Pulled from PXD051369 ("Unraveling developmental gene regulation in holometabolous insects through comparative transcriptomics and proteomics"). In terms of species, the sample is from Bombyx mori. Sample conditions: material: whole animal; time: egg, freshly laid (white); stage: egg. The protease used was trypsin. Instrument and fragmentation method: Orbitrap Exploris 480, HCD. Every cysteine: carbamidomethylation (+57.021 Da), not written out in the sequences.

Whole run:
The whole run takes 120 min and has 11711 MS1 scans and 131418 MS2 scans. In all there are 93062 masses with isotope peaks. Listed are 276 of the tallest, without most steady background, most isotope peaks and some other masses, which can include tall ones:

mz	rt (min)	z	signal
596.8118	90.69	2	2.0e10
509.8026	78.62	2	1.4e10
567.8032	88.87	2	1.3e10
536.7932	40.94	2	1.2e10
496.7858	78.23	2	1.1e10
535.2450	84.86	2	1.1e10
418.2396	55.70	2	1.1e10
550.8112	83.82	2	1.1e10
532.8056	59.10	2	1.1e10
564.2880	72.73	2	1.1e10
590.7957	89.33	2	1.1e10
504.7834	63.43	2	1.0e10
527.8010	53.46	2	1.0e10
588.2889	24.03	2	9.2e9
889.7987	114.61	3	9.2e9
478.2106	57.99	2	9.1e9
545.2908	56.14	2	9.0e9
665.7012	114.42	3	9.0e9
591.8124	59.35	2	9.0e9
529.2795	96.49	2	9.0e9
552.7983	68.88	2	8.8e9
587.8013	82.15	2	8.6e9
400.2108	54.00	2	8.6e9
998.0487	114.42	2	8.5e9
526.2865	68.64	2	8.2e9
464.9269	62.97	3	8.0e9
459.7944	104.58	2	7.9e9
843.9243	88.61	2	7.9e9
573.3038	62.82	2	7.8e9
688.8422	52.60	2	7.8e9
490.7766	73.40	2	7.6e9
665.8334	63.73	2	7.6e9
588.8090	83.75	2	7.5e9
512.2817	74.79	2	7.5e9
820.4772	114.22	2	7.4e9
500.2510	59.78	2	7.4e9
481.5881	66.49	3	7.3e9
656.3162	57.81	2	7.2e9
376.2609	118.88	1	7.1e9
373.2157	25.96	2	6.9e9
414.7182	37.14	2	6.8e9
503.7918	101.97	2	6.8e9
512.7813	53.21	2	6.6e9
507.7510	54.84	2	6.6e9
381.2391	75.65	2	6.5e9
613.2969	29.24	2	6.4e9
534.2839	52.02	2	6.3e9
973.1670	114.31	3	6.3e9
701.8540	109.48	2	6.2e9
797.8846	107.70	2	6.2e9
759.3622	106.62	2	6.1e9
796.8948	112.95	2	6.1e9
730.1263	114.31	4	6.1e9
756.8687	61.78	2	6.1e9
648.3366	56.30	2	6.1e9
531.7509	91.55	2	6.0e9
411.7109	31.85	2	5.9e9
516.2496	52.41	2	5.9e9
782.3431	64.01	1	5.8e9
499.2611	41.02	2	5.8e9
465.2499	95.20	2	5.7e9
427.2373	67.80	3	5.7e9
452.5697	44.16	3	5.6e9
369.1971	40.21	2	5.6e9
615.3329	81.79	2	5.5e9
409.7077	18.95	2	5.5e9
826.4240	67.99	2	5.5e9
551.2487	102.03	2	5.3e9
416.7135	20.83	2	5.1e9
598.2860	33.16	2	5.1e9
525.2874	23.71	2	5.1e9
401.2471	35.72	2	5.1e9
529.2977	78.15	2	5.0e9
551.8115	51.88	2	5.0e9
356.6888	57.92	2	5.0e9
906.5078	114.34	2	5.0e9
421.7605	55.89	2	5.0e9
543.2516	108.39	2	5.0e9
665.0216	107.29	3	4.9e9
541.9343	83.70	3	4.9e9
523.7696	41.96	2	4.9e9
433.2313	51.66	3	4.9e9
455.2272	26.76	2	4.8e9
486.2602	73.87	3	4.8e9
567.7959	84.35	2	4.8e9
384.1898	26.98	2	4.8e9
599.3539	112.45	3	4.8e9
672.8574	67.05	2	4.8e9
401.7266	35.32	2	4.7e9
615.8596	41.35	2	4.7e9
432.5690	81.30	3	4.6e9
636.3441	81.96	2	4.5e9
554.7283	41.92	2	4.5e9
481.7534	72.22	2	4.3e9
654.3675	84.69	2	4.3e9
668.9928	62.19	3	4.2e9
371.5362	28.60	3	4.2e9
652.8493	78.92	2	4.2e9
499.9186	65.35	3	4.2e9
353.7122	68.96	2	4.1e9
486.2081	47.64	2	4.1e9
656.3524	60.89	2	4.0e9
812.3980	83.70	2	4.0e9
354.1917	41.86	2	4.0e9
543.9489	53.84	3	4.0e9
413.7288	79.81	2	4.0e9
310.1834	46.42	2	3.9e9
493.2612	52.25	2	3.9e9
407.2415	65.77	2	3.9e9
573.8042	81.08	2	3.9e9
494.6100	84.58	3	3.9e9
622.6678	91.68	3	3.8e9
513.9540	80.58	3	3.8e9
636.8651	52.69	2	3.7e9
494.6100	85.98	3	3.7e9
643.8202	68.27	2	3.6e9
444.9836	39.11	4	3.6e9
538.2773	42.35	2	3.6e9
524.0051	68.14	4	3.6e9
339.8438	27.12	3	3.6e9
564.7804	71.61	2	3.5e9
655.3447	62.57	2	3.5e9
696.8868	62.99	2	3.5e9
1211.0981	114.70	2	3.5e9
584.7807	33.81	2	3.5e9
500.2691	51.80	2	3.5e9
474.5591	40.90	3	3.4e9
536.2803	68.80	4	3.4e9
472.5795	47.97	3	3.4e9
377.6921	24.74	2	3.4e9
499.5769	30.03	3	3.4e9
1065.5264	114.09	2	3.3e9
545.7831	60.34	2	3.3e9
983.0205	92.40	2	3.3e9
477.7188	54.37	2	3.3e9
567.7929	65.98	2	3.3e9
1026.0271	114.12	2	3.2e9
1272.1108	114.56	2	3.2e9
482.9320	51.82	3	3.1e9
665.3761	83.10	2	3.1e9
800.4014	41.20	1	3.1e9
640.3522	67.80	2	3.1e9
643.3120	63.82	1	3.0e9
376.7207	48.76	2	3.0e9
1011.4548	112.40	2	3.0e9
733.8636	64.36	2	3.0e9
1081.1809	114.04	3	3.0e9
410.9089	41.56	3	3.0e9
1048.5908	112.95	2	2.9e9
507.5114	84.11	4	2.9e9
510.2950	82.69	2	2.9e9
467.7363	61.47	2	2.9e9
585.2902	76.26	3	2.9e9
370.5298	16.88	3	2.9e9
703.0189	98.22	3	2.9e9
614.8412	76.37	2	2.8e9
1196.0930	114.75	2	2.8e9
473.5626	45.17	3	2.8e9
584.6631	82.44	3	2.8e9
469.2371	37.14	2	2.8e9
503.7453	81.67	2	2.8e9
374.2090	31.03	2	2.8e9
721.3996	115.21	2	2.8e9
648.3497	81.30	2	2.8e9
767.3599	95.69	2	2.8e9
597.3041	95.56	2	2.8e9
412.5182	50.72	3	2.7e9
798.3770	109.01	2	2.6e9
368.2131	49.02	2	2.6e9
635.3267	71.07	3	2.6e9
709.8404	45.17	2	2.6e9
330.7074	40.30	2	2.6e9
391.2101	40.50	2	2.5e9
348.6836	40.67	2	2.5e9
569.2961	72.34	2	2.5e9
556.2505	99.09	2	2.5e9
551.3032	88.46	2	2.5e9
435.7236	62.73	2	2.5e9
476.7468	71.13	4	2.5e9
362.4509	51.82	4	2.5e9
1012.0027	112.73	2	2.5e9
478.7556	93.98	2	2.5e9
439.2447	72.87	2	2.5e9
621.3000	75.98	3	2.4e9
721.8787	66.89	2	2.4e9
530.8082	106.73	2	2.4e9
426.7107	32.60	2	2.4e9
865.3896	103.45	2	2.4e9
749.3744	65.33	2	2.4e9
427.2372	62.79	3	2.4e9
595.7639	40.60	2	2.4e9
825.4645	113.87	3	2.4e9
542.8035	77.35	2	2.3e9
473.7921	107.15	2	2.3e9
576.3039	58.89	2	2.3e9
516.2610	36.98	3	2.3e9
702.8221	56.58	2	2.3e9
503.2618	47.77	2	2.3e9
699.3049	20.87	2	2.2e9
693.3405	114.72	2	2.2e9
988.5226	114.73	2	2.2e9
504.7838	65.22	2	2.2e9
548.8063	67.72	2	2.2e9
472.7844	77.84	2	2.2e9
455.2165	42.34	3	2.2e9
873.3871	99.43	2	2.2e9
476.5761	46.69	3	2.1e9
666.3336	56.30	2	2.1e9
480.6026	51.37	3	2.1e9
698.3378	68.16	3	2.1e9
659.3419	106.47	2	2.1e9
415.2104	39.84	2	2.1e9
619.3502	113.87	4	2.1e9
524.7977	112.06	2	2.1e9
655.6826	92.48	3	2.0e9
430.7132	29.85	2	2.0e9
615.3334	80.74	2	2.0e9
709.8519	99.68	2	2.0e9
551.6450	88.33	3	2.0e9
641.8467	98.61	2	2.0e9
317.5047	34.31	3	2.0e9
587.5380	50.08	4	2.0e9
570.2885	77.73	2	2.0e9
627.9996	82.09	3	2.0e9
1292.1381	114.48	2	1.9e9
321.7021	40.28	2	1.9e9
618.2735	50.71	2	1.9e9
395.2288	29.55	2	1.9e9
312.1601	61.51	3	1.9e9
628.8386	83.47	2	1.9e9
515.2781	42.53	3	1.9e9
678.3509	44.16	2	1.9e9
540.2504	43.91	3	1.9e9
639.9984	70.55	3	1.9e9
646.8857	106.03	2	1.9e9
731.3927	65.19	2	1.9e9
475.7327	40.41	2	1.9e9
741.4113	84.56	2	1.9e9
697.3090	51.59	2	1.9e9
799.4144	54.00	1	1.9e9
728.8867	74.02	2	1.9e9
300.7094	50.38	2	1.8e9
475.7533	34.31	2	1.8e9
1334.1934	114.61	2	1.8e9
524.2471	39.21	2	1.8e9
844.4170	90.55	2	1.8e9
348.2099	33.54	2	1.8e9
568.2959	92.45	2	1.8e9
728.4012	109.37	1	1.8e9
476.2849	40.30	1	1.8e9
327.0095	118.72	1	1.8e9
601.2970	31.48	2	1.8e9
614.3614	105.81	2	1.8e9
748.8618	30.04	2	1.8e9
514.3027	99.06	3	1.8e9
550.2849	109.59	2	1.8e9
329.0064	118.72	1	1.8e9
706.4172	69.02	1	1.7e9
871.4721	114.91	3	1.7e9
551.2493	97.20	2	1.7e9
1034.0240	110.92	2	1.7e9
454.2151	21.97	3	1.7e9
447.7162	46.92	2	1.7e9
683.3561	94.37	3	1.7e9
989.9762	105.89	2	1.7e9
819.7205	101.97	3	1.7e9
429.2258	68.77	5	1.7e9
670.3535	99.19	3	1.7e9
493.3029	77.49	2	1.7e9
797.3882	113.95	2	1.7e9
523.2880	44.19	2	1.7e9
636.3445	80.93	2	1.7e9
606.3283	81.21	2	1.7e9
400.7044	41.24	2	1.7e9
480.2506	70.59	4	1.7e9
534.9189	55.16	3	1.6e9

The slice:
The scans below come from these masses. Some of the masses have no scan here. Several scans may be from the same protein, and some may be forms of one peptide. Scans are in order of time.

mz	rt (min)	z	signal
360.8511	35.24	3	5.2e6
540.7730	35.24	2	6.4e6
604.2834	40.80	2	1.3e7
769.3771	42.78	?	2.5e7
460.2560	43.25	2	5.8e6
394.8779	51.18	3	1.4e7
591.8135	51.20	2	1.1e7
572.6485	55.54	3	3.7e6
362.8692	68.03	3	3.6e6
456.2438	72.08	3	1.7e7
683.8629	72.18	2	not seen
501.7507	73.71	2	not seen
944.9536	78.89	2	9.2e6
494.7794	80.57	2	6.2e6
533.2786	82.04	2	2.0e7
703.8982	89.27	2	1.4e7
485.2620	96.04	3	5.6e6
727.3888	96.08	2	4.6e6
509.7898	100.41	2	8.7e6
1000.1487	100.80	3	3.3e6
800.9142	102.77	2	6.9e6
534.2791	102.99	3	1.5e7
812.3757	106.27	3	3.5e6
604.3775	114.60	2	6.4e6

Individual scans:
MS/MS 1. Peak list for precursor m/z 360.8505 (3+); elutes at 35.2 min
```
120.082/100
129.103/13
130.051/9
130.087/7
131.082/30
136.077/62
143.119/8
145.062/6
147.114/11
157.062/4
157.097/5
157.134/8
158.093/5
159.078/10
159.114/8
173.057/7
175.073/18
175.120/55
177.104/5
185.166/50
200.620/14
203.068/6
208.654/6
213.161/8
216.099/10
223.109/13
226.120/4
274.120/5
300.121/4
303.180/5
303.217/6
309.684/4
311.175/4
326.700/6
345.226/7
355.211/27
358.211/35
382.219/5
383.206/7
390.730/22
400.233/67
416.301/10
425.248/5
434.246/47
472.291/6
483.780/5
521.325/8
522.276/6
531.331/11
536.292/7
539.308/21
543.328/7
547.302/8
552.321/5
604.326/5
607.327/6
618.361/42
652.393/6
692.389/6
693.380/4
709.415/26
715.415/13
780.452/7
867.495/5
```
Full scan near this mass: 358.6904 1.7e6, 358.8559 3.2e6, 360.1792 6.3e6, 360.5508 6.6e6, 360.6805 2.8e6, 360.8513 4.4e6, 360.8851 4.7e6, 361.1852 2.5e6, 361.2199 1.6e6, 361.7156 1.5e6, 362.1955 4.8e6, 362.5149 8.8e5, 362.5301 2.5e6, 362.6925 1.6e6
Top hit: DSYPSDLKR
Certainty: 0.99
Other possibilities: none in contention
Peak assignments: {"y1": 175.120, "y2": 303.217, "y3": 416.301, "y3^2+": 208.654, "y4": 531.331, "y5": 618.361, "y5^2+": 309.684, "y6": 715.415, "y6^2+": 358.211, "b2": 203.068, "y1-NH3": 158.093, "a2": 175.073, "int. PSD": 300.121, "immonium Y": 136.077}

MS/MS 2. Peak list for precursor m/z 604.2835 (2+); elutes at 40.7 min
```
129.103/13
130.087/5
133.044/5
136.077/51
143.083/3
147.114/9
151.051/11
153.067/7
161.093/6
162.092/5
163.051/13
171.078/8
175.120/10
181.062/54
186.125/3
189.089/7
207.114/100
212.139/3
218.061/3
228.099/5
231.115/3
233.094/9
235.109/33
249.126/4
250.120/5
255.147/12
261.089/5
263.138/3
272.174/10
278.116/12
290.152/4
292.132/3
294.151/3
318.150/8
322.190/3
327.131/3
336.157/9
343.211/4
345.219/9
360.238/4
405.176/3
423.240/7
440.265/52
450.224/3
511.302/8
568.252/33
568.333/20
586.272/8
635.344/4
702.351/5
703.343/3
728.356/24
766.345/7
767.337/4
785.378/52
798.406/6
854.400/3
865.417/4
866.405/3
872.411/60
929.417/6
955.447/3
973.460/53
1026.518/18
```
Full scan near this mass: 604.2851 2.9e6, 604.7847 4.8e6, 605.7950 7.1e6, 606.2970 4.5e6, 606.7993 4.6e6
Top hit: SFTSGCGAPAPR
Certainty: 0.99
Other possibilities: none in contention
Peak assignments: {"y1": 175.120, "y2": 272.174, "y3": 343.211, "y4": 440.265, "y5": 511.302, "y7": 728.356, "y8": 785.378, "y9": 872.411, "y10": 973.460, "b2": 235.109, "b3": 336.157, "y2-NH3": 255.147, "y4-NH3": 423.240, "y9-H2O": 854.400, "y10-H2O": 955.447, "b3-H2O": 318.150, "b4-H2O": 405.176, "a2": 207.114, "int. TS-CO": 161.093, "int. TS-H2O": 171.078, "int. TS": 189.089, "int. GC": 218.061, "int. FT-H2O": 231.115, "int. FT": 249.126, "immonium C(cam)": 133.044}

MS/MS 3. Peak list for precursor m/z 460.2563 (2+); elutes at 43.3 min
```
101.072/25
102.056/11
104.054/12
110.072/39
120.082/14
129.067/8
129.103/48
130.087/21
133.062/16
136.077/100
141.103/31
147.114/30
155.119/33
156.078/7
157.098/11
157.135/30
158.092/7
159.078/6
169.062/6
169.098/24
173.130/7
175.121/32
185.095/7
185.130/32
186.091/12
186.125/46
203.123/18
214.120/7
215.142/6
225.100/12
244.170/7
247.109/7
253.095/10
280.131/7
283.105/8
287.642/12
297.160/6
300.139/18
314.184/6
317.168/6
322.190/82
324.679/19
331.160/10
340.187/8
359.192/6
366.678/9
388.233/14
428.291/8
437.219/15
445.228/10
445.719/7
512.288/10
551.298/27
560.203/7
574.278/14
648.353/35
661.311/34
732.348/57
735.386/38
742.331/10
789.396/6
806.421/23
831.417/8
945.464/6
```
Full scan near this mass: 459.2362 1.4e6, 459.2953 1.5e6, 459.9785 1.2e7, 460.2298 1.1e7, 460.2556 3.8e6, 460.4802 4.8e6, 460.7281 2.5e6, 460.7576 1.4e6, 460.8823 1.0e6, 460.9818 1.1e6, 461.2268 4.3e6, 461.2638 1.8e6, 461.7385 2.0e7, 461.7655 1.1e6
Top hit: IASPYVNR
Certainty: 0.99
Other possibilities: none in contention
Peak assignments: {"y1": 175.121, "y3": 388.233, "y4": 551.298, "y5": 648.353, "y5^2+": 324.679, "y6": 735.386, "y7": 806.421, "b2": 185.130, "y1-NH3": 158.092, "y6-H2O^2+": 359.192, "y7-NH3": 789.396, "a2": 157.135, "a3": 244.170, "immonium Y": 136.077}

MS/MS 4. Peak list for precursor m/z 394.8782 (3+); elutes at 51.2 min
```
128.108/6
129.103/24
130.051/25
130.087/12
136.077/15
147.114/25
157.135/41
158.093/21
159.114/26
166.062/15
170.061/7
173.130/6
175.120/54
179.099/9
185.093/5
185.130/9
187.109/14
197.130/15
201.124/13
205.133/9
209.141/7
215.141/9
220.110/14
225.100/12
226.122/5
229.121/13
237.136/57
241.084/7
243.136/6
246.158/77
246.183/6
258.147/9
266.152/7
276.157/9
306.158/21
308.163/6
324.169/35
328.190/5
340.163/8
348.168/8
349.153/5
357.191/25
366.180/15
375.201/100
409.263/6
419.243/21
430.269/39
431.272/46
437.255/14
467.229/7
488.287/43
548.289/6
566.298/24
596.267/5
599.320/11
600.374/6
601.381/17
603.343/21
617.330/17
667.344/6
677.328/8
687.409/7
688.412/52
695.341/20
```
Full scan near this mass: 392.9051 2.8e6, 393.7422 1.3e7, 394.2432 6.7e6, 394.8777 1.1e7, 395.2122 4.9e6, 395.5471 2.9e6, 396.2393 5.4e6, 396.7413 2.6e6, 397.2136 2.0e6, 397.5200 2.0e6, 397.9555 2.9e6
Top hit: VHSLEELEAR
Certainty: 0.99
Other possibilities: none in contention
Peak assignments: {"y1": 175.120, "y2": 246.158, "y3": 375.201, "y4": 488.287, "y5": 617.330, "b2": 237.136, "b3": 324.169, "b4": 437.255, "b5": 566.298, "b6": 695.341, "y1-NH3": 158.093, "y3-H2O": 357.191, "y3-H2O^2+": 179.099, "y5-H2O": 599.320, "b3-H2O": 306.158, "b4-H2O": 419.243, "b5-H2O": 548.289, "b6-H2O": 677.328, "a2": 209.141, "a6": 667.344, "int. SL-CO": 173.130, "int. SL": 201.124, "int. LE-CO": 215.141, "int. HS": 225.100, "int. LE": 243.136, "int. HSLE": 467.229}

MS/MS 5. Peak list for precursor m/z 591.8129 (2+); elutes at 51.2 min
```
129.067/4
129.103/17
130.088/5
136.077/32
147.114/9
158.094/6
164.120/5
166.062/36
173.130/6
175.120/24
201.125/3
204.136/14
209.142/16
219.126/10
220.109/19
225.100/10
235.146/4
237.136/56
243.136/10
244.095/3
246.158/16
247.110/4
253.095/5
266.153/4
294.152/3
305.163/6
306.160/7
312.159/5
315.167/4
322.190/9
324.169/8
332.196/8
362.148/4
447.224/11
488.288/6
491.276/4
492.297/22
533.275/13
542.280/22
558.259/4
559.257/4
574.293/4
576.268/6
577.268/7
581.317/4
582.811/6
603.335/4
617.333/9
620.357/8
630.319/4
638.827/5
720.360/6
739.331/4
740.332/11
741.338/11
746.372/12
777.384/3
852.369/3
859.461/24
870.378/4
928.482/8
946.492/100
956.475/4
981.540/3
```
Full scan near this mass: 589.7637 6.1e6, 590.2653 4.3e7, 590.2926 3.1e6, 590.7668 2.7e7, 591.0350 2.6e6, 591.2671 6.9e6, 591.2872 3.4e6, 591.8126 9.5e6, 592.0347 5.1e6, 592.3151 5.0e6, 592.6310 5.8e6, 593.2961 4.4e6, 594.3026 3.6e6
Same neutral mass as scan 4, in a different charge state and at about the same time. Recurring here: scan 4's b2, b3, y1, y2, y4 and y5.
Top hit: VHSLEELEAR
Certainty: 0.99
Other possibilities: none in contention
Peak assignments: {"y1": 175.120, "y2": 246.158, "y4": 488.288, "y5": 617.333, "y6": 746.372, "y7": 859.461, "y8": 946.492, "y9^2+": 542.280, "b2": 237.136, "b3": 324.169, "y1-NH3": 158.094, "y8-H2O": 928.482, "y9-H2O^2+": 533.275, "b2-H2O": 219.126, "b3-H2O": 306.160, "a2": 209.142, "p-H2O^2+": 582.811, "int. SL-CO": 173.130, "int. SL": 201.125, "int. HS": 225.100, "int. LE": 243.136}

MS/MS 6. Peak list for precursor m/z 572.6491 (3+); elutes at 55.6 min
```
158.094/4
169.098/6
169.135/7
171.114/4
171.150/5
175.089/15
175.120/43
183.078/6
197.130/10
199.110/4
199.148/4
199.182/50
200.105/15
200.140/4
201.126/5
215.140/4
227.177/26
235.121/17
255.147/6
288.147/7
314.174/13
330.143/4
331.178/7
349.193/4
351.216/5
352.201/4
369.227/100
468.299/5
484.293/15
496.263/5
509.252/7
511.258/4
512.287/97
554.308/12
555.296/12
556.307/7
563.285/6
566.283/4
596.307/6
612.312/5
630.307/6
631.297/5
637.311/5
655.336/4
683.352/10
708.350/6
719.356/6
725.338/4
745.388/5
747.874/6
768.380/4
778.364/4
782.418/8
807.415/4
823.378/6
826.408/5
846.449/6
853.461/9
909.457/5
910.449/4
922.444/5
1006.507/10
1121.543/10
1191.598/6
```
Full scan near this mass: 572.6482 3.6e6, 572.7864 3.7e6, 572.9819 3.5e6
Top hit: LLAQVSGGHAVAAGDPPR
Certainty: 0.90
Other possibilities: none in contention
Peak assignments: {"y1": 175.120, "y3": 369.227, "y6": 612.312, "y7": 683.352, "y8": 782.418, "y9": 853.461, "y13": 1191.598, "y13^2+": 596.307, "y16^2+": 745.388, "b2": 227.177, "y1-NH3": 158.094, "y2-NH3": 255.147, "y3-H2O": 351.216, "y3-NH3": 352.201, "b9-NH3": 846.449, "a2": 199.182, "int. AV": 171.114, "int. AQ": 200.105}

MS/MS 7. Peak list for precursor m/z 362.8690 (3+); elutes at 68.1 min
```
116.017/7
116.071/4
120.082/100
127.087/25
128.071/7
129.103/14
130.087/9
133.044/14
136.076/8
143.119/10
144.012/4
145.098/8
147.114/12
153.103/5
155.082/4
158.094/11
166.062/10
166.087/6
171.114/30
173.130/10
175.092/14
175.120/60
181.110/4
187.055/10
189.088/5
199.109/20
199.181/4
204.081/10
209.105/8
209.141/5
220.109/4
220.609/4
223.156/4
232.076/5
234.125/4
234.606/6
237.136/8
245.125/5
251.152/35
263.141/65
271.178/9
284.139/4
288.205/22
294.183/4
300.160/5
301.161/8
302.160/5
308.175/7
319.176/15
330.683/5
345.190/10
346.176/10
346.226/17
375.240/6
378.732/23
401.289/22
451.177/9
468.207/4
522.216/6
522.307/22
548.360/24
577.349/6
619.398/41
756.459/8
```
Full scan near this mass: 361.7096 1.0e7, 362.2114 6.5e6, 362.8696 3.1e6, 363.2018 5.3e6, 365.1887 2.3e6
Top hit: CAVHAFLLR
Certainty: 0.99
Other possibilities: none in contention
Peak assignments: {"y1": 175.120, "y2": 288.205, "y3": 401.289, "y4": 548.360, "y5": 619.398, "y6": 756.459, "y6^2+": 378.732, "b2": 232.076, "b4": 468.207, "b4^2+": 234.606, "y1-NH3": 158.094, "y2-NH3": 271.178, "a1": 133.044, "a2": 204.081, "int. AV-CO": 143.119, "int. AV": 171.114, "int. HA-CO": 181.110, "int. HA": 209.105, "int. VH-CO": 209.141, "int. VH": 237.136, "int. AVH": 308.175, "immonium F": 120.082}

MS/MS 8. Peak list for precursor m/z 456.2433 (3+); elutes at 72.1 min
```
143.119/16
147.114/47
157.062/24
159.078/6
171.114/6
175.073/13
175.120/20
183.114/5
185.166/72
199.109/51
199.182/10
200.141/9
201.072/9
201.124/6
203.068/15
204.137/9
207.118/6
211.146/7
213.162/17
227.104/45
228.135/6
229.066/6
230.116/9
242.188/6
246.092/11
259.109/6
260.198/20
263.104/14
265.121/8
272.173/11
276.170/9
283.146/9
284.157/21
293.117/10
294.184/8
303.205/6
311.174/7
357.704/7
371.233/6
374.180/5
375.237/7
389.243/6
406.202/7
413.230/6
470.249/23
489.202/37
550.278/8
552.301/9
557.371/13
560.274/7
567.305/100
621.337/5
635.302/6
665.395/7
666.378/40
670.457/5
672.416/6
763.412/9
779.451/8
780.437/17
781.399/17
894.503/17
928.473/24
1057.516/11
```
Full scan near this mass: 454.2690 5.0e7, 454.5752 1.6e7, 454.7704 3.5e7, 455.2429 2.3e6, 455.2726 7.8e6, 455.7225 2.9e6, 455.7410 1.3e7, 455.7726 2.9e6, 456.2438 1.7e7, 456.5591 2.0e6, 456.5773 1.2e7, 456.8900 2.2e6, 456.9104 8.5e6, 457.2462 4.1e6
Top hit: VIPEFDVPGHTR
Certainty: 0.99
Other possibilities: none in contention
Peak assignments: {"y1": 175.120, "y2": 276.170, "y3": 413.230, "y3^2+": 207.118, "y4": 470.249, "y5": 567.305, "y5^2+": 284.157, "y6": 666.378, "y7": 781.399, "y8": 928.473, "y9": 1057.516, "b2": 213.162, "y5-NH3": 550.278, "a2": 185.166, "int. PEFD": 489.202}

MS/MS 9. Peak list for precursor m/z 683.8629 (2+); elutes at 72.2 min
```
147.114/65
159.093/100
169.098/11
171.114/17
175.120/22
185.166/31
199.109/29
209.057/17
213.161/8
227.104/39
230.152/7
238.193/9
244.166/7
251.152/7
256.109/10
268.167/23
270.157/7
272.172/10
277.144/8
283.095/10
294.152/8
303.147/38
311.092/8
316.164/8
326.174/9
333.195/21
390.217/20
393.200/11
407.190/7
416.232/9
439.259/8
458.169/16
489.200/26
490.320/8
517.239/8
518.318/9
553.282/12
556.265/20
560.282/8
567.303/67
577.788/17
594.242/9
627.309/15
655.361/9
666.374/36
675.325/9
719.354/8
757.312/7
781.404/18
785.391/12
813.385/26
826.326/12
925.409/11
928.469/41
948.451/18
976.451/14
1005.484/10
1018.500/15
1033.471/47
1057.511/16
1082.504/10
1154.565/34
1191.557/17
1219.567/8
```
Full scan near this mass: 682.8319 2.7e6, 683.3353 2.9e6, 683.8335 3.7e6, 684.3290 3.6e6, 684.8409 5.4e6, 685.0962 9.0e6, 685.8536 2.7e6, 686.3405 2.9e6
Same neutral mass as scan 8, at another charge and at about the same time. The peaks in common include scan 8's b2, y1, y5, y6, y7, y8 and y9.
Top hit: VIPEFDVPGHTR
Certainty: 0.99
Other possibilities: none in contention
Peak assignments: {"y1": 175.120, "y5": 567.303, "y6": 666.374, "y7": 781.404, "y8": 928.469, "y9": 1057.511, "y10": 1154.565, "y10^2+": 577.788, "b2": 213.161, "b4": 439.259, "a2": 185.166, "int. PEFD": 489.200}
Probable second peptide in the scan: HRFDAWYGWK (2+), giving y1 147.114, y2 333.195, y3 390.217, y4 553.282, b4 556.265, b5 627.309, b6 813.385, b7 976.451, b8 1033.471

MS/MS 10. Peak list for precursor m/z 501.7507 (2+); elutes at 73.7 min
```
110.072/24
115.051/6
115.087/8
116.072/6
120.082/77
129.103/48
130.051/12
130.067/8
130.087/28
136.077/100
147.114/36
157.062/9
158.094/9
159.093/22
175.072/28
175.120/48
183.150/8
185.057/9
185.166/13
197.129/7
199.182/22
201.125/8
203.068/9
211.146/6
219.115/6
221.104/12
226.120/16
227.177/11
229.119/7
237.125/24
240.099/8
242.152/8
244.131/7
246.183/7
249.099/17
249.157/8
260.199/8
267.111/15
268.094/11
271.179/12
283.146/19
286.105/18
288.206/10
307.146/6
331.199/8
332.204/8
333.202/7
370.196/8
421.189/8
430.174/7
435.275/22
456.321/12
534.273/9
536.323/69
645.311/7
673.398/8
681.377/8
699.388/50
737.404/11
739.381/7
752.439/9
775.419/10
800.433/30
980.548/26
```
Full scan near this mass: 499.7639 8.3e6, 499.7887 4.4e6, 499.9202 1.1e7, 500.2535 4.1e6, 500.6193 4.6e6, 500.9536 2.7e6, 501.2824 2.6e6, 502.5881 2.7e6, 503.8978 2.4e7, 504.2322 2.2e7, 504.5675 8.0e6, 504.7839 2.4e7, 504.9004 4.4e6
Top hit: DSTYTFLR
Certainty: 0.99
Other possibilities: none in contention
Peak assignments: {"y1": 175.120, "y2": 288.206, "y3": 435.275, "y4": 536.323, "y5": 699.388, "y6": 800.433, "b2": 203.068, "y1-NH3": 158.094, "y2-NH3": 271.179, "y5-H2O": 681.377, "b2-H2O": 185.057, "b3-H2O": 286.105, "a2": 175.072, "immonium F": 120.082, "immonium Y": 136.077}

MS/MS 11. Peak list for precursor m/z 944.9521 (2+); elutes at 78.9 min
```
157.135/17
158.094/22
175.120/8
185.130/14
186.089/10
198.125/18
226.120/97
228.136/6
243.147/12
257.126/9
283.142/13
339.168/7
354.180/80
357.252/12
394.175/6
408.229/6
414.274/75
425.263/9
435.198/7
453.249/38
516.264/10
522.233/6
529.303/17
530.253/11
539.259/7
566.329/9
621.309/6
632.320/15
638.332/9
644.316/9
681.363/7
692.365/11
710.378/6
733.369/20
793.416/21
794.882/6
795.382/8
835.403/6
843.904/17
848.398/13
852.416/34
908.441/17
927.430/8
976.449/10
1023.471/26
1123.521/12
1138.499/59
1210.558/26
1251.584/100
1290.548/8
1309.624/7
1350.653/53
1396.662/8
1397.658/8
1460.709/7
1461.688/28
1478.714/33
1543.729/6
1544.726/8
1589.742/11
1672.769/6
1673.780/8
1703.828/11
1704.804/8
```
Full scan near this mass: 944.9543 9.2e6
Top hit: NAPQQVLDDDTYDGPLK
Certainty: 0.99
Other possibilities: none in contention
Peak assignments: {"y3": 357.252, "y4": 414.274, "y5": 529.303, "y6": 692.365, "y7": 793.416, "y8": 908.441, "y9": 1023.471, "y10": 1138.499, "y11": 1251.584, "y12": 1350.653, "y13": 1478.714, "y15": 1703.828, "y15^2+": 852.416, "b2": 186.089, "b3": 283.142, "b5": 539.259, "b6": 638.332, "y13-H2O": 1460.709, "y13-NH3": 1461.688, "y14-NH3": 1589.742, "y14-H2O^2+": 794.882, "y14-NH3^2+": 795.382, "y15-NH3^2+": 843.904, "b4-NH3": 394.175, "b5-NH3": 522.233, "b6-NH3": 621.309, "a2": 158.094, "int. PQ-CO": 198.125, "int. PQ": 226.120, "int. QV": 228.136, "int. QQ": 257.126, "int. PQQ": 354.180, "int. PQQV": 453.249, "int. PQQVLD": 681.363}

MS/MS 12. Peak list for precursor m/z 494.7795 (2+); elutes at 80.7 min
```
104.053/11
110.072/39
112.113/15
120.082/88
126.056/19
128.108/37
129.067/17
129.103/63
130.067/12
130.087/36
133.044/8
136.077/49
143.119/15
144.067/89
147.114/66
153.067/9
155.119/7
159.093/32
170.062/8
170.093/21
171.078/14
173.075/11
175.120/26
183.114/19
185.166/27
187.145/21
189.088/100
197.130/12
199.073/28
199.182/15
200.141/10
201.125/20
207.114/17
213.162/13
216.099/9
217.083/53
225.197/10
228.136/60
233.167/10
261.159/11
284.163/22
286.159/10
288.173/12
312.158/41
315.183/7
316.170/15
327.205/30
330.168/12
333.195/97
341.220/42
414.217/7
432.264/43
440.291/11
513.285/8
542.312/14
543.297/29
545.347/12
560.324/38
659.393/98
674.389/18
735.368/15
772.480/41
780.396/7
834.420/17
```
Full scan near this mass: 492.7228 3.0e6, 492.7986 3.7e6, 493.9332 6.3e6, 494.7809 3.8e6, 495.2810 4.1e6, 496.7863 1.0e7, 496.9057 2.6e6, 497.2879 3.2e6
Top hit: DTIVQVWK
Certainty: 0.99
Other possibilities: none in contention
Peak assignments: {"y1": 147.114, "y2": 333.195, "y3": 432.264, "y4": 560.324, "y5": 659.393, "y6": 772.480, "b2": 217.083, "b3": 330.168, "y1-H2O": 129.103, "y1-NH3": 130.087, "y2-H2O": 315.183, "y2-NH3": 316.170, "y4-H2O": 542.312, "y4-NH3": 543.297, "b2-H2O": 199.073, "b3-H2O": 312.158, "a2": 189.088, "int. IV-CO": 185.166, "int. VQ-CO": 200.141, "int. IV": 213.162, "int. VQ": 228.136, "int. VW": 286.159, "int. VQV": 327.205, "int. IVQ": 341.220, "int. QVW": 414.217, "int. IVQV": 440.291, "int. VQVW": 513.285, "immonium W": 159.093}

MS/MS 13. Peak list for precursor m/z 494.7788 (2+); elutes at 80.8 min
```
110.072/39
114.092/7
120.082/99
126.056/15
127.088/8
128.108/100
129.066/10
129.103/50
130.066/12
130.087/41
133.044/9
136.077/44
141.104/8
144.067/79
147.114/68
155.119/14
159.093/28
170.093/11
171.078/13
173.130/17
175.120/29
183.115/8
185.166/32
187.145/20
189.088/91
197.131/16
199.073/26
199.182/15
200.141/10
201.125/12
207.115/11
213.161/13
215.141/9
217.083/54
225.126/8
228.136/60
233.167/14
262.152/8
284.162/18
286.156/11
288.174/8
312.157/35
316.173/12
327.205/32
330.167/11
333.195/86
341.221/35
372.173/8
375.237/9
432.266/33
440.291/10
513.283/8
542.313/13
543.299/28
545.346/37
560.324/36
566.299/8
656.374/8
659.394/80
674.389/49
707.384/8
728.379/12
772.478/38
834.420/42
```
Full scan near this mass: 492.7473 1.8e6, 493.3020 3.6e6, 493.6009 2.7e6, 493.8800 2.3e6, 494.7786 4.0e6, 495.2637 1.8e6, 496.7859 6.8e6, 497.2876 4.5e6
The same precursor as scan 12 and at about the same time. Recurring here: scan 12's b2, b3, y1, y2, y3, y4, y5 and y6.
Top hit: DTIVQVWK
Certainty: 0.99
Other possibilities: none in contention
Peak assignments: {"y1": 147.114, "y2": 333.195, "y3": 432.266, "y4": 560.324, "y5": 659.394, "y6": 772.478, "b2": 217.083, "b3": 330.167, "y1-H2O": 129.103, "y1-NH3": 130.087, "y4-H2O": 542.313, "y4-NH3": 543.299, "b2-H2O": 199.073, "b3-H2O": 312.157, "a2": 189.088, "int. VQV": 327.205, "int. IVQ": 341.221, "int. IVQV": 440.291, "int. VQVW": 513.283, "immonium W": 159.093}

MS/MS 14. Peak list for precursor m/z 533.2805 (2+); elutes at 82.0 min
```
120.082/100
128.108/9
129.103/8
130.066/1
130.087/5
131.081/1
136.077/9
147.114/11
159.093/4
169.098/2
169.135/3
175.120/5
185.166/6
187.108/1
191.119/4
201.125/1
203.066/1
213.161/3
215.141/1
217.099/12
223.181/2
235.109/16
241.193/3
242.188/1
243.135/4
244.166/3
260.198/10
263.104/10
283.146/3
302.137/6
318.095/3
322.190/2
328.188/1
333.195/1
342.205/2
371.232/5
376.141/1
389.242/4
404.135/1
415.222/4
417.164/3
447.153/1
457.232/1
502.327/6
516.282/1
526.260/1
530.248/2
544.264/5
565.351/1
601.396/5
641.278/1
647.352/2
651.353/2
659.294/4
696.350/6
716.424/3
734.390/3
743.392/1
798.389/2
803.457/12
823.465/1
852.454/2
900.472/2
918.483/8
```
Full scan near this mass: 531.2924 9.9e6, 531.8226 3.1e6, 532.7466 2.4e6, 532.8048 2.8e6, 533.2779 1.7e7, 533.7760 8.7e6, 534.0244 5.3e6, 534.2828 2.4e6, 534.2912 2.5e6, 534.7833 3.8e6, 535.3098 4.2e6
Top hit: FDSDVLEIK
Certainty: 0.99
Other possibilities: none in contention
Peak assignments: {"y1": 147.114, "y2": 260.198, "y3": 389.242, "y4": 502.327, "y5": 601.396, "y6": 716.424, "y7": 803.457, "y8": 918.483, "b2": 263.104, "y1-H2O": 129.103, "y1-NH3": 130.087, "y2-H2O": 242.188, "y3-H2O": 371.232, "y8-H2O": 900.472, "b4-H2O": 447.153, "a2": 235.109, "int. VL-CO": 185.166, "int. DS": 203.066, "int. VL": 213.161, "int. LE-CO": 215.141, "int. LE": 243.135, "int. SDV": 302.137, "int. DSD": 318.095, "int. DVL": 328.188, "int. VLE": 342.205, "int. SDVL": 415.222, "int. DSDV": 417.164, "int. DVLE": 457.232, "immonium F": 120.082}

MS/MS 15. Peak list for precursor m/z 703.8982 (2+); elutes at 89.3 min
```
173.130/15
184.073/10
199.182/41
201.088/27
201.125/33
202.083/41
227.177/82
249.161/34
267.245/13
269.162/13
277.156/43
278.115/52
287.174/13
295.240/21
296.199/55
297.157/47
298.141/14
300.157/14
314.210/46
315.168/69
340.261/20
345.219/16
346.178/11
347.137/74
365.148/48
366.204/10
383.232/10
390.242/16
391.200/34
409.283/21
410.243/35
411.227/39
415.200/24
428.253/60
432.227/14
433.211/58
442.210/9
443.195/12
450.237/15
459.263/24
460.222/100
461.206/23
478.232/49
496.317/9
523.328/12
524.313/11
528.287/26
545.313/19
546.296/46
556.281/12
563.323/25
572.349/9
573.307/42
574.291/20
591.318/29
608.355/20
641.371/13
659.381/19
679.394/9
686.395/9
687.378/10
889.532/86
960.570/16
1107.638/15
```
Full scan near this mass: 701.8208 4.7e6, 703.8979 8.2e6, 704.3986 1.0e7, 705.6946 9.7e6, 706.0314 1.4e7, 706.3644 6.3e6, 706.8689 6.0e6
Top hit: EAVFAPIAPAAPPR
Certainty: 0.90
Other possibilities: none in contention
Peak assignments: {"y6": 608.355, "y7": 679.394, "y9": 889.532, "y10": 960.570, "y11": 1107.638, "b2": 201.088, "b3": 300.157}

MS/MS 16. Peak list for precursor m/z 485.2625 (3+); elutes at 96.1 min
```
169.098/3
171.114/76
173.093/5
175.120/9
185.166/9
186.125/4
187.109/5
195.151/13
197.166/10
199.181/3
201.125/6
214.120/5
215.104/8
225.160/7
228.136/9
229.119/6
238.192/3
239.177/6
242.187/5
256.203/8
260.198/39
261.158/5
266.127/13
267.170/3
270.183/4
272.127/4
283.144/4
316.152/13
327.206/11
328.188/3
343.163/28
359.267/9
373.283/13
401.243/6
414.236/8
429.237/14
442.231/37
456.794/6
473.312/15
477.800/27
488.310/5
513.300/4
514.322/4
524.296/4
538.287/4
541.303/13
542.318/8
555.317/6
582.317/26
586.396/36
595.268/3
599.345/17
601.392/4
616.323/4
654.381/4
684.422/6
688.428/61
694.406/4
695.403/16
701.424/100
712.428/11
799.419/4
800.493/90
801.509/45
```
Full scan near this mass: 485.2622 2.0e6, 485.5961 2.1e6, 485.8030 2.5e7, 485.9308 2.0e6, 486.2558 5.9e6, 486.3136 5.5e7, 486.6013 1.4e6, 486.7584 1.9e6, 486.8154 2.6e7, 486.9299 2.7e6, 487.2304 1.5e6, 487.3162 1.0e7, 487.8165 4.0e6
Top hit: HQPMTLLQMLNK
Certainty: 0.40
Other possibilities: none in contention
Peak assignments: {"y2": 261.158, "b2": 266.127, "b5": 595.268, "y5-NH3": 616.323}
Probable second peptide in the scan: GLVDLNVLK (2+), giving b2 171.114, y2 260.198, b3 270.183, y3 359.267, y5 586.396, y6 701.424, y7 800.493

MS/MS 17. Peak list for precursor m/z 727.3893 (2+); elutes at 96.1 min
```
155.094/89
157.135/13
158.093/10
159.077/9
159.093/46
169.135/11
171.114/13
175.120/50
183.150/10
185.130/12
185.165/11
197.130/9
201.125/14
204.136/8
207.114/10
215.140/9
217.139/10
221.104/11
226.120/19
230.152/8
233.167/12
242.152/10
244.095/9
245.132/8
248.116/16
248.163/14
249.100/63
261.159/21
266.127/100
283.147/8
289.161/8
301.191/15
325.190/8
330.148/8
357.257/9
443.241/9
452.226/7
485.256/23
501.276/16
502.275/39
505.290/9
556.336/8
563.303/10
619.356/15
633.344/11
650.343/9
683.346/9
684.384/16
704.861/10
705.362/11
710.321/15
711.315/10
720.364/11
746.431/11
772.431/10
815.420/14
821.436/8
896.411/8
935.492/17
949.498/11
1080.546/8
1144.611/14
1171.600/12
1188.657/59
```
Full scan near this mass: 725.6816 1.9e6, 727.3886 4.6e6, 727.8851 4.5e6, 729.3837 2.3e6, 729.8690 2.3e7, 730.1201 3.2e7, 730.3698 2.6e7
Top hit: HQPMTLLQMLNK
Certainty: 0.99
Other possibilities: none in contention
Peak assignments: {"y2": 261.159, "y4": 505.290, "y5": 633.344, "y6": 746.431, "y10": 1188.657, "b2": 266.127, "b7": 821.436, "b8": 949.498, "b9": 1080.546, "y11-NH3^2+": 650.343, "b2-H2O": 248.116, "b2-NH3": 249.100, "int. PMT": 330.148, "int. PMTLLQ": 684.384}

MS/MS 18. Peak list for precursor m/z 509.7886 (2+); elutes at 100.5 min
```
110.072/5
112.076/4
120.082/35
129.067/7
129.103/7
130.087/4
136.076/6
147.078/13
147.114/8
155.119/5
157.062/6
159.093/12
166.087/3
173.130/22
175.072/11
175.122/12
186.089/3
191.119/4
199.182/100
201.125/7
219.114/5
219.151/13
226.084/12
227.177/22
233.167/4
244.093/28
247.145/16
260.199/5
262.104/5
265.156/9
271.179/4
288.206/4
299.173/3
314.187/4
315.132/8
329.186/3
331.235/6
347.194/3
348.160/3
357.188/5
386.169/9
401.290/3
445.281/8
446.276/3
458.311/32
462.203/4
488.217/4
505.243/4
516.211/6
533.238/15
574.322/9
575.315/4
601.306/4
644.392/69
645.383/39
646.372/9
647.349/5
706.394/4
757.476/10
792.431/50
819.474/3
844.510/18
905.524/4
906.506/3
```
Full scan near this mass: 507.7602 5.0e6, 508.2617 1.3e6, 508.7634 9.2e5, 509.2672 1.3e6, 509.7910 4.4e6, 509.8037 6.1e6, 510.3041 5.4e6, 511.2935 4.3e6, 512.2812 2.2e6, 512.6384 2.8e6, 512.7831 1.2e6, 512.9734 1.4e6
Top hit: SSSIWGILR
Certainty: 0.99
Other possibilities: none in contention
Peak assignments: {"y1": 175.122, "y2": 288.206, "y3": 401.290, "y4": 458.311, "y5": 644.392, "y6": 757.476, "y7": 844.510, "b2": 175.072, "b3": 262.104, "y2-NH3": 271.179, "y5-NH3^2+": 314.187, "b2-H2O": 157.062, "b3-H2O": 244.093, "a2": 147.078, "immonium W": 159.093}
Probable second peptide in the scan: LIFAENAIK (2+), giving y1 147.114, b2 227.177, y2 260.199, y3 331.235, b4 445.281, y5 574.322, y7 792.431

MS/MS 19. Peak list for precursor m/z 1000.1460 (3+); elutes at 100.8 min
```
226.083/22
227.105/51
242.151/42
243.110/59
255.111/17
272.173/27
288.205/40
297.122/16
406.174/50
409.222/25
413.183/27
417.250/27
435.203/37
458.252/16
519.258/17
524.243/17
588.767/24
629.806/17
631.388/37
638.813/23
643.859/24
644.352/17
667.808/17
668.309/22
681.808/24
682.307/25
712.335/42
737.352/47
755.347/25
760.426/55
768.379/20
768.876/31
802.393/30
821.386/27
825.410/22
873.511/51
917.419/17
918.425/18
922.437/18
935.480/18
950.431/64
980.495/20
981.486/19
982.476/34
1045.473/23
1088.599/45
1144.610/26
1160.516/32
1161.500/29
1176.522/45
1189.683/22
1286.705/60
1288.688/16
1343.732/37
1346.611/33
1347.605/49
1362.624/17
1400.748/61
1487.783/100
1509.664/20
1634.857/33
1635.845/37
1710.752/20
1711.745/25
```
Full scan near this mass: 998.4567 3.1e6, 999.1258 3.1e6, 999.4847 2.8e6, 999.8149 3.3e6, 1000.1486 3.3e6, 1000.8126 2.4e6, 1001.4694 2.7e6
Top hit: RYDKEEEPEWFSGGPTSQLETIELR isolated at M+2
Certainty: 0.90
Other possibilities: none in contention
Peak assignments: {"y2": 288.205, "y3": 417.250, "y5": 631.388, "y6": 760.426, "y7": 873.511, "y9": 1088.599, "y11": 1286.705, "y11^2+": 643.859, "y12": 1343.732, "y13": 1400.748, "y14": 1487.783, "y15": 1634.857, "b3": 435.203, "b6": 821.386, "b7": 950.431, "b8^2+": 524.243, "b9": 1176.522, "b9^2+": 588.767, "b10^2+": 681.808, "b11": 1509.664, "b11^2+": 755.347, "b14": 1710.752, "b23-NH3^2+": 1346.611, "a7": 922.437, "int. EP": 227.105, "int. QL": 242.151, "int. PEW": 413.183, "b10^2+ isotope": 682.307, "b14 isotope": 1711.745}

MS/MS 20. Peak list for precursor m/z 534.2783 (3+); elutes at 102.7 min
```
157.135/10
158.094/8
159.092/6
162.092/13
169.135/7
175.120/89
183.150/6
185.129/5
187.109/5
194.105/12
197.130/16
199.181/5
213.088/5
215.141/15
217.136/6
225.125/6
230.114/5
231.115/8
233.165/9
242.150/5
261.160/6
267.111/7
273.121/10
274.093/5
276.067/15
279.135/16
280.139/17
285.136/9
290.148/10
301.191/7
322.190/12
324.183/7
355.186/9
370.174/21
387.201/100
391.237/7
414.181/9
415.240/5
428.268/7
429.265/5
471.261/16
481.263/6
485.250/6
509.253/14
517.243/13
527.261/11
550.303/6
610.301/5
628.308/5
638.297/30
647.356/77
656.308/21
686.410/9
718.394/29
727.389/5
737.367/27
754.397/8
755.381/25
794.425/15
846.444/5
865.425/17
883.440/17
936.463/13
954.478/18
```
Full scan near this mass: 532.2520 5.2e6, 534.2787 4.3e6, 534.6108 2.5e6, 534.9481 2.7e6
Top hit: ELFHEVQALFPDR
Certainty: 0.99
Other possibilities: none in contention
Peak assignments: {"y1": 175.120, "y2": 290.148, "y3": 387.201, "y3^2+": 194.105, "y5": 647.356, "y5^2+": 324.183, "y6": 718.394, "y7": 846.444, "b4": 527.261, "b5": 656.308, "b6": 755.381, "b7": 883.440, "b8": 954.478, "y1-NH3": 158.094, "y2-NH3": 273.121, "y3-NH3": 370.174, "y4-NH3": 517.243, "y12-H2O^2+": 727.389, "b2-H2O": 225.125, "b4-H2O": 509.253, "b5-H2O": 638.297, "b6-H2O": 737.367, "b7-H2O": 865.425, "b8-H2O": 936.463, "a2": 215.141, "int. AL-CO": 157.135, "int. AL": 185.129, "int. PD": 213.088, "int. LF-CO": 233.165, "int. LF": 261.160, "int. HE": 267.111, "int. FH": 285.136, "int. FHE": 414.181}

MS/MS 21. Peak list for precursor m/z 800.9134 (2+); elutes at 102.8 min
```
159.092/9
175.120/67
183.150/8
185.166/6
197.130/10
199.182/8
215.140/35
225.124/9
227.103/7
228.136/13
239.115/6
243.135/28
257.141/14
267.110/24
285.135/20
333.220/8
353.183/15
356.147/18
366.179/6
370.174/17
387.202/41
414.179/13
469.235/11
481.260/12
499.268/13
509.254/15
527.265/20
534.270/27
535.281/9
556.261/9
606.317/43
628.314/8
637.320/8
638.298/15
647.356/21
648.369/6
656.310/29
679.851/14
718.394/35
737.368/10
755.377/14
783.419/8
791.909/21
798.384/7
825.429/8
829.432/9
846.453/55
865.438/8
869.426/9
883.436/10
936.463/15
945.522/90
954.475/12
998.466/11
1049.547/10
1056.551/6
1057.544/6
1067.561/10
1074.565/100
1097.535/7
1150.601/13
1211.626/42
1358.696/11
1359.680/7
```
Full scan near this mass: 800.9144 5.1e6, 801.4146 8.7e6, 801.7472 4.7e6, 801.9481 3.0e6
Same neutral mass as scan 20, at another charge and at about the same time. Recurring here: scan 20's b6, b7, b8, y1, y3, y5, y6 and y7.
Top hit: ELFHEVQALFPDR
Certainty: 0.99
Other possibilities: none in contention
Peak assignments: {"y1": 175.120, "y3": 387.202, "y4": 534.270, "y5": 647.356, "y6": 718.394, "y7": 846.453, "y8": 945.522, "y9": 1074.565, "y10": 1211.626, "y10^2+": 606.317, "y11": 1358.696, "y11^2+": 679.851, "b2": 243.135, "b4": 527.265, "b5": 656.310, "b6": 755.377, "b7": 883.436, "b8": 954.475, "b9": 1067.561, "y3-NH3": 370.174, "y7-NH3": 829.432, "y9-H2O": 1056.551, "y9-NH3": 1057.544, "b2-H2O": 225.124, "b4-H2O": 509.254, "b5-H2O": 638.298, "b6-H2O": 737.368, "b8-H2O": 936.463, "b9-H2O": 1049.547, "a2": 215.140, "a4": 499.268, "a5": 628.314, "p-H2O^2+": 791.909, "int. VQ": 228.136, "int. HE-CO": 239.115, "int. FH-CO": 257.141, "int. HE": 267.110, "int. FH": 285.135, "int. HEV": 366.179, "int. FHE": 414.179}

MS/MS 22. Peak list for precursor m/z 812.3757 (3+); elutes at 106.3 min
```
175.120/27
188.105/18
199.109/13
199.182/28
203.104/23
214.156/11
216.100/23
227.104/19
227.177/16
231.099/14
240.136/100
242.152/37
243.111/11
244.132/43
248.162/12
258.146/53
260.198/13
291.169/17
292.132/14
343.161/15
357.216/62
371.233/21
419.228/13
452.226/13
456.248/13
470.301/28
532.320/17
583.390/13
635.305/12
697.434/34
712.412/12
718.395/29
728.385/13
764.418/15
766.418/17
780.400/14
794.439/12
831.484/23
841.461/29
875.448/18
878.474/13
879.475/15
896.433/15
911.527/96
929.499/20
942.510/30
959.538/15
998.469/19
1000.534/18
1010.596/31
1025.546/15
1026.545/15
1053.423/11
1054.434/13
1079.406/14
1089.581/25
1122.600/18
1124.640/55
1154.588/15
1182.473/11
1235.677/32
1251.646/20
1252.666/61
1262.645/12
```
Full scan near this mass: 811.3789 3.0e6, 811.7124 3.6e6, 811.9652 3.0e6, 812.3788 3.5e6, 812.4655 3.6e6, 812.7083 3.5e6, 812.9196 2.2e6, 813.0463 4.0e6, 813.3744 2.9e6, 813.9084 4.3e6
Top hit: TEDVHQNN[Deamidated]DQPEFNLDEFLK isolated at M+2
Certainty: 0.30
Other possibilities: TEDVHQN[Deamidated]NDQPEFNLDEFLK isolated at M+2 (0.30); TEDVHQNNDQ[Deamidated]PEFNLDEFLK isolated at M+2 (0.15); TEDVHQ[Deamidated]NNDQPEFNLDEFLK isolated at M+2 (0.10)
Peak assignments, assuming the first: {"y2": 260.198, "y6": 764.418, "y7": 878.474, "y8": 1025.546, "y9": 1154.588, "y10": 1251.646, "b2": 231.099, "b9": 1054.434, "b10": 1182.473, "a2": 203.104, "y7 isotope": 879.475, "y8 isotope": 1026.545}

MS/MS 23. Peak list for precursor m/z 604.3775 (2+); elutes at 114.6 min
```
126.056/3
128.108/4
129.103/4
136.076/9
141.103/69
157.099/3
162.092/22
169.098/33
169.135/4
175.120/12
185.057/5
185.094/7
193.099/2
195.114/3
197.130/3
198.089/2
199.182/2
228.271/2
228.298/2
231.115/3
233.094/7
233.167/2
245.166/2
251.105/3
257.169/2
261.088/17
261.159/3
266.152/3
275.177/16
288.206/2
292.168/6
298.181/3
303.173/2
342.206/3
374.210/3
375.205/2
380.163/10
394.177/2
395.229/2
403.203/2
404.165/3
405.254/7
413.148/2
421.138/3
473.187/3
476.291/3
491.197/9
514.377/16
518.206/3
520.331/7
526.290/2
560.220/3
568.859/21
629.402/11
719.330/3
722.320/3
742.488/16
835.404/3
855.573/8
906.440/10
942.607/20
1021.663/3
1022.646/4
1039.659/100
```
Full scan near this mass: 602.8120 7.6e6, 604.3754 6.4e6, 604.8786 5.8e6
Top hit: APPSLLDLLLR
Certainty: 0.99
Other possibilities: none in contention
Peak assignments: {"y1": 175.120, "y2": 288.206, "y4": 514.377, "y5": 629.402, "y6": 742.488, "y7": 855.573, "y8": 942.607, "y9": 1039.659, "y9^2+": 520.331, "y10^2+": 568.859, "b2": 169.098, "b3": 266.152, "a2": 141.103, "int. PS-CO": 157.099, "int. PS": 185.094, "int. PP": 195.114, "int. LLD": 342.206, "int. PPSL": 395.229, "int. PSLLD": 526.290}

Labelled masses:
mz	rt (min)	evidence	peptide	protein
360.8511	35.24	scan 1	DSYPSDLKR	Eukaryotic translation initiation factor 4E transporter-like (A0A8R2QZT8)
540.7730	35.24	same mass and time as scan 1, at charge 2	DSYPSDLKR	Eukaryotic translation initiation factor 4E transporter-like (A0A8R2QZT8)
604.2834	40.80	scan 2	SFTSGCGAPAPR	Eukaryotic translation initiation factor 4E transporter-like (A0A8R2QZT8)
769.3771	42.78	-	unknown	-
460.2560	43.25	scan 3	IASPYVNR	BmGlcNAcase2
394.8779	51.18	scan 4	VHSLEELEAR	Eukaryotic translation initiation factor 4E transporter-like (A0A8R2QZT8)
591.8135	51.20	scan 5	VHSLEELEAR	Eukaryotic translation initiation factor 4E transporter-like (A0A8R2QZT8)
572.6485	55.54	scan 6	LLAQVSGGHAVAAGDPPR	Eukaryotic translation initiation factor 4E transporter-like (A0A8R2QZT8)
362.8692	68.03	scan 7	CAVHAFLLR	Eukaryotic translation initiation factor 4E transporter-like (A0A8R2QZT8)
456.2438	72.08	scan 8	VIPEFDVPGHTR	BmGlcNAcase2
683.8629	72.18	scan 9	VIPEFDVPGHTR	BmGlcNAcase2
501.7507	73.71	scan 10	DSTYTFLR	BmGlcNAcase2
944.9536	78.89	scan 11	NAPQQVLDDDTYDGPLK	BmGlcNAcase2
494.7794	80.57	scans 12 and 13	DTIVQVWK	BmGlcNAcase2
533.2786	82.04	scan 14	FDSDVLEIK	BmGlcNAcase2
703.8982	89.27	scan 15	EAVFAPIAPAAPPR	Eukaryotic translation initiation factor 4E transporter-like (A0A8R2QZT8)
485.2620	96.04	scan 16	HQPMTLLQMLNK (only a guess)	Eukaryotic translation initiation factor 4E transporter-like (A0A8R2QZT8), if the peptide is right
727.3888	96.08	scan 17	HQPMTLLQMLNK	Eukaryotic translation initiation factor 4E transporter-like (A0A8R2QZT8)
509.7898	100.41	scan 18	SSSIWGILR	BmGlcNAcase2
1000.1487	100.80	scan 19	RYDKEEEPEWFSGGPTSQLETIELR isolated at M+2	Eukaryotic translation initiation factor 4E transporter-like (A0A8R2QZT8)
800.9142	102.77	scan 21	ELFHEVQALFPDR	BmGlcNAcase2
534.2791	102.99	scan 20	ELFHEVQALFPDR	BmGlcNAcase2
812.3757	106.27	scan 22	TEDVHQNN[Deamidated]DQPEFNLDEFLK isolated at M+2 (uncertain)	Eukaryotic translation initiation factor 4E transporter-like (A0A8R2QZT8)
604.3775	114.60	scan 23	APPSLLDLLLR	Eukaryotic translation initiation factor 4E transporter-like (A0A8R2QZT8)

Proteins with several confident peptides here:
- Scans 1, 2, 4, 5, 6, 7, 15, 17, 19, 22 and 23: 10 peptides of Eukaryotic translation initiation factor 4E transporter-like (A0A8R2QZT8). These scans cover residues 56-64, 219-230, 312-320, 347-371, 433-452, 506-530, 545-554 and 576-605 of its 994 residues. Scan 16 may belong here too.
- Scans 3, 8, 9, 10, 11, 12, 13, 14, 18, 20 and 21: 8 peptides of Beta-hexosaminidase (BmGlcNAcase2, A4PHN7). These scans cover residues 51-59, 85-109, 143-151, 267-278, 309-329 and 398-405 of its 536 residues.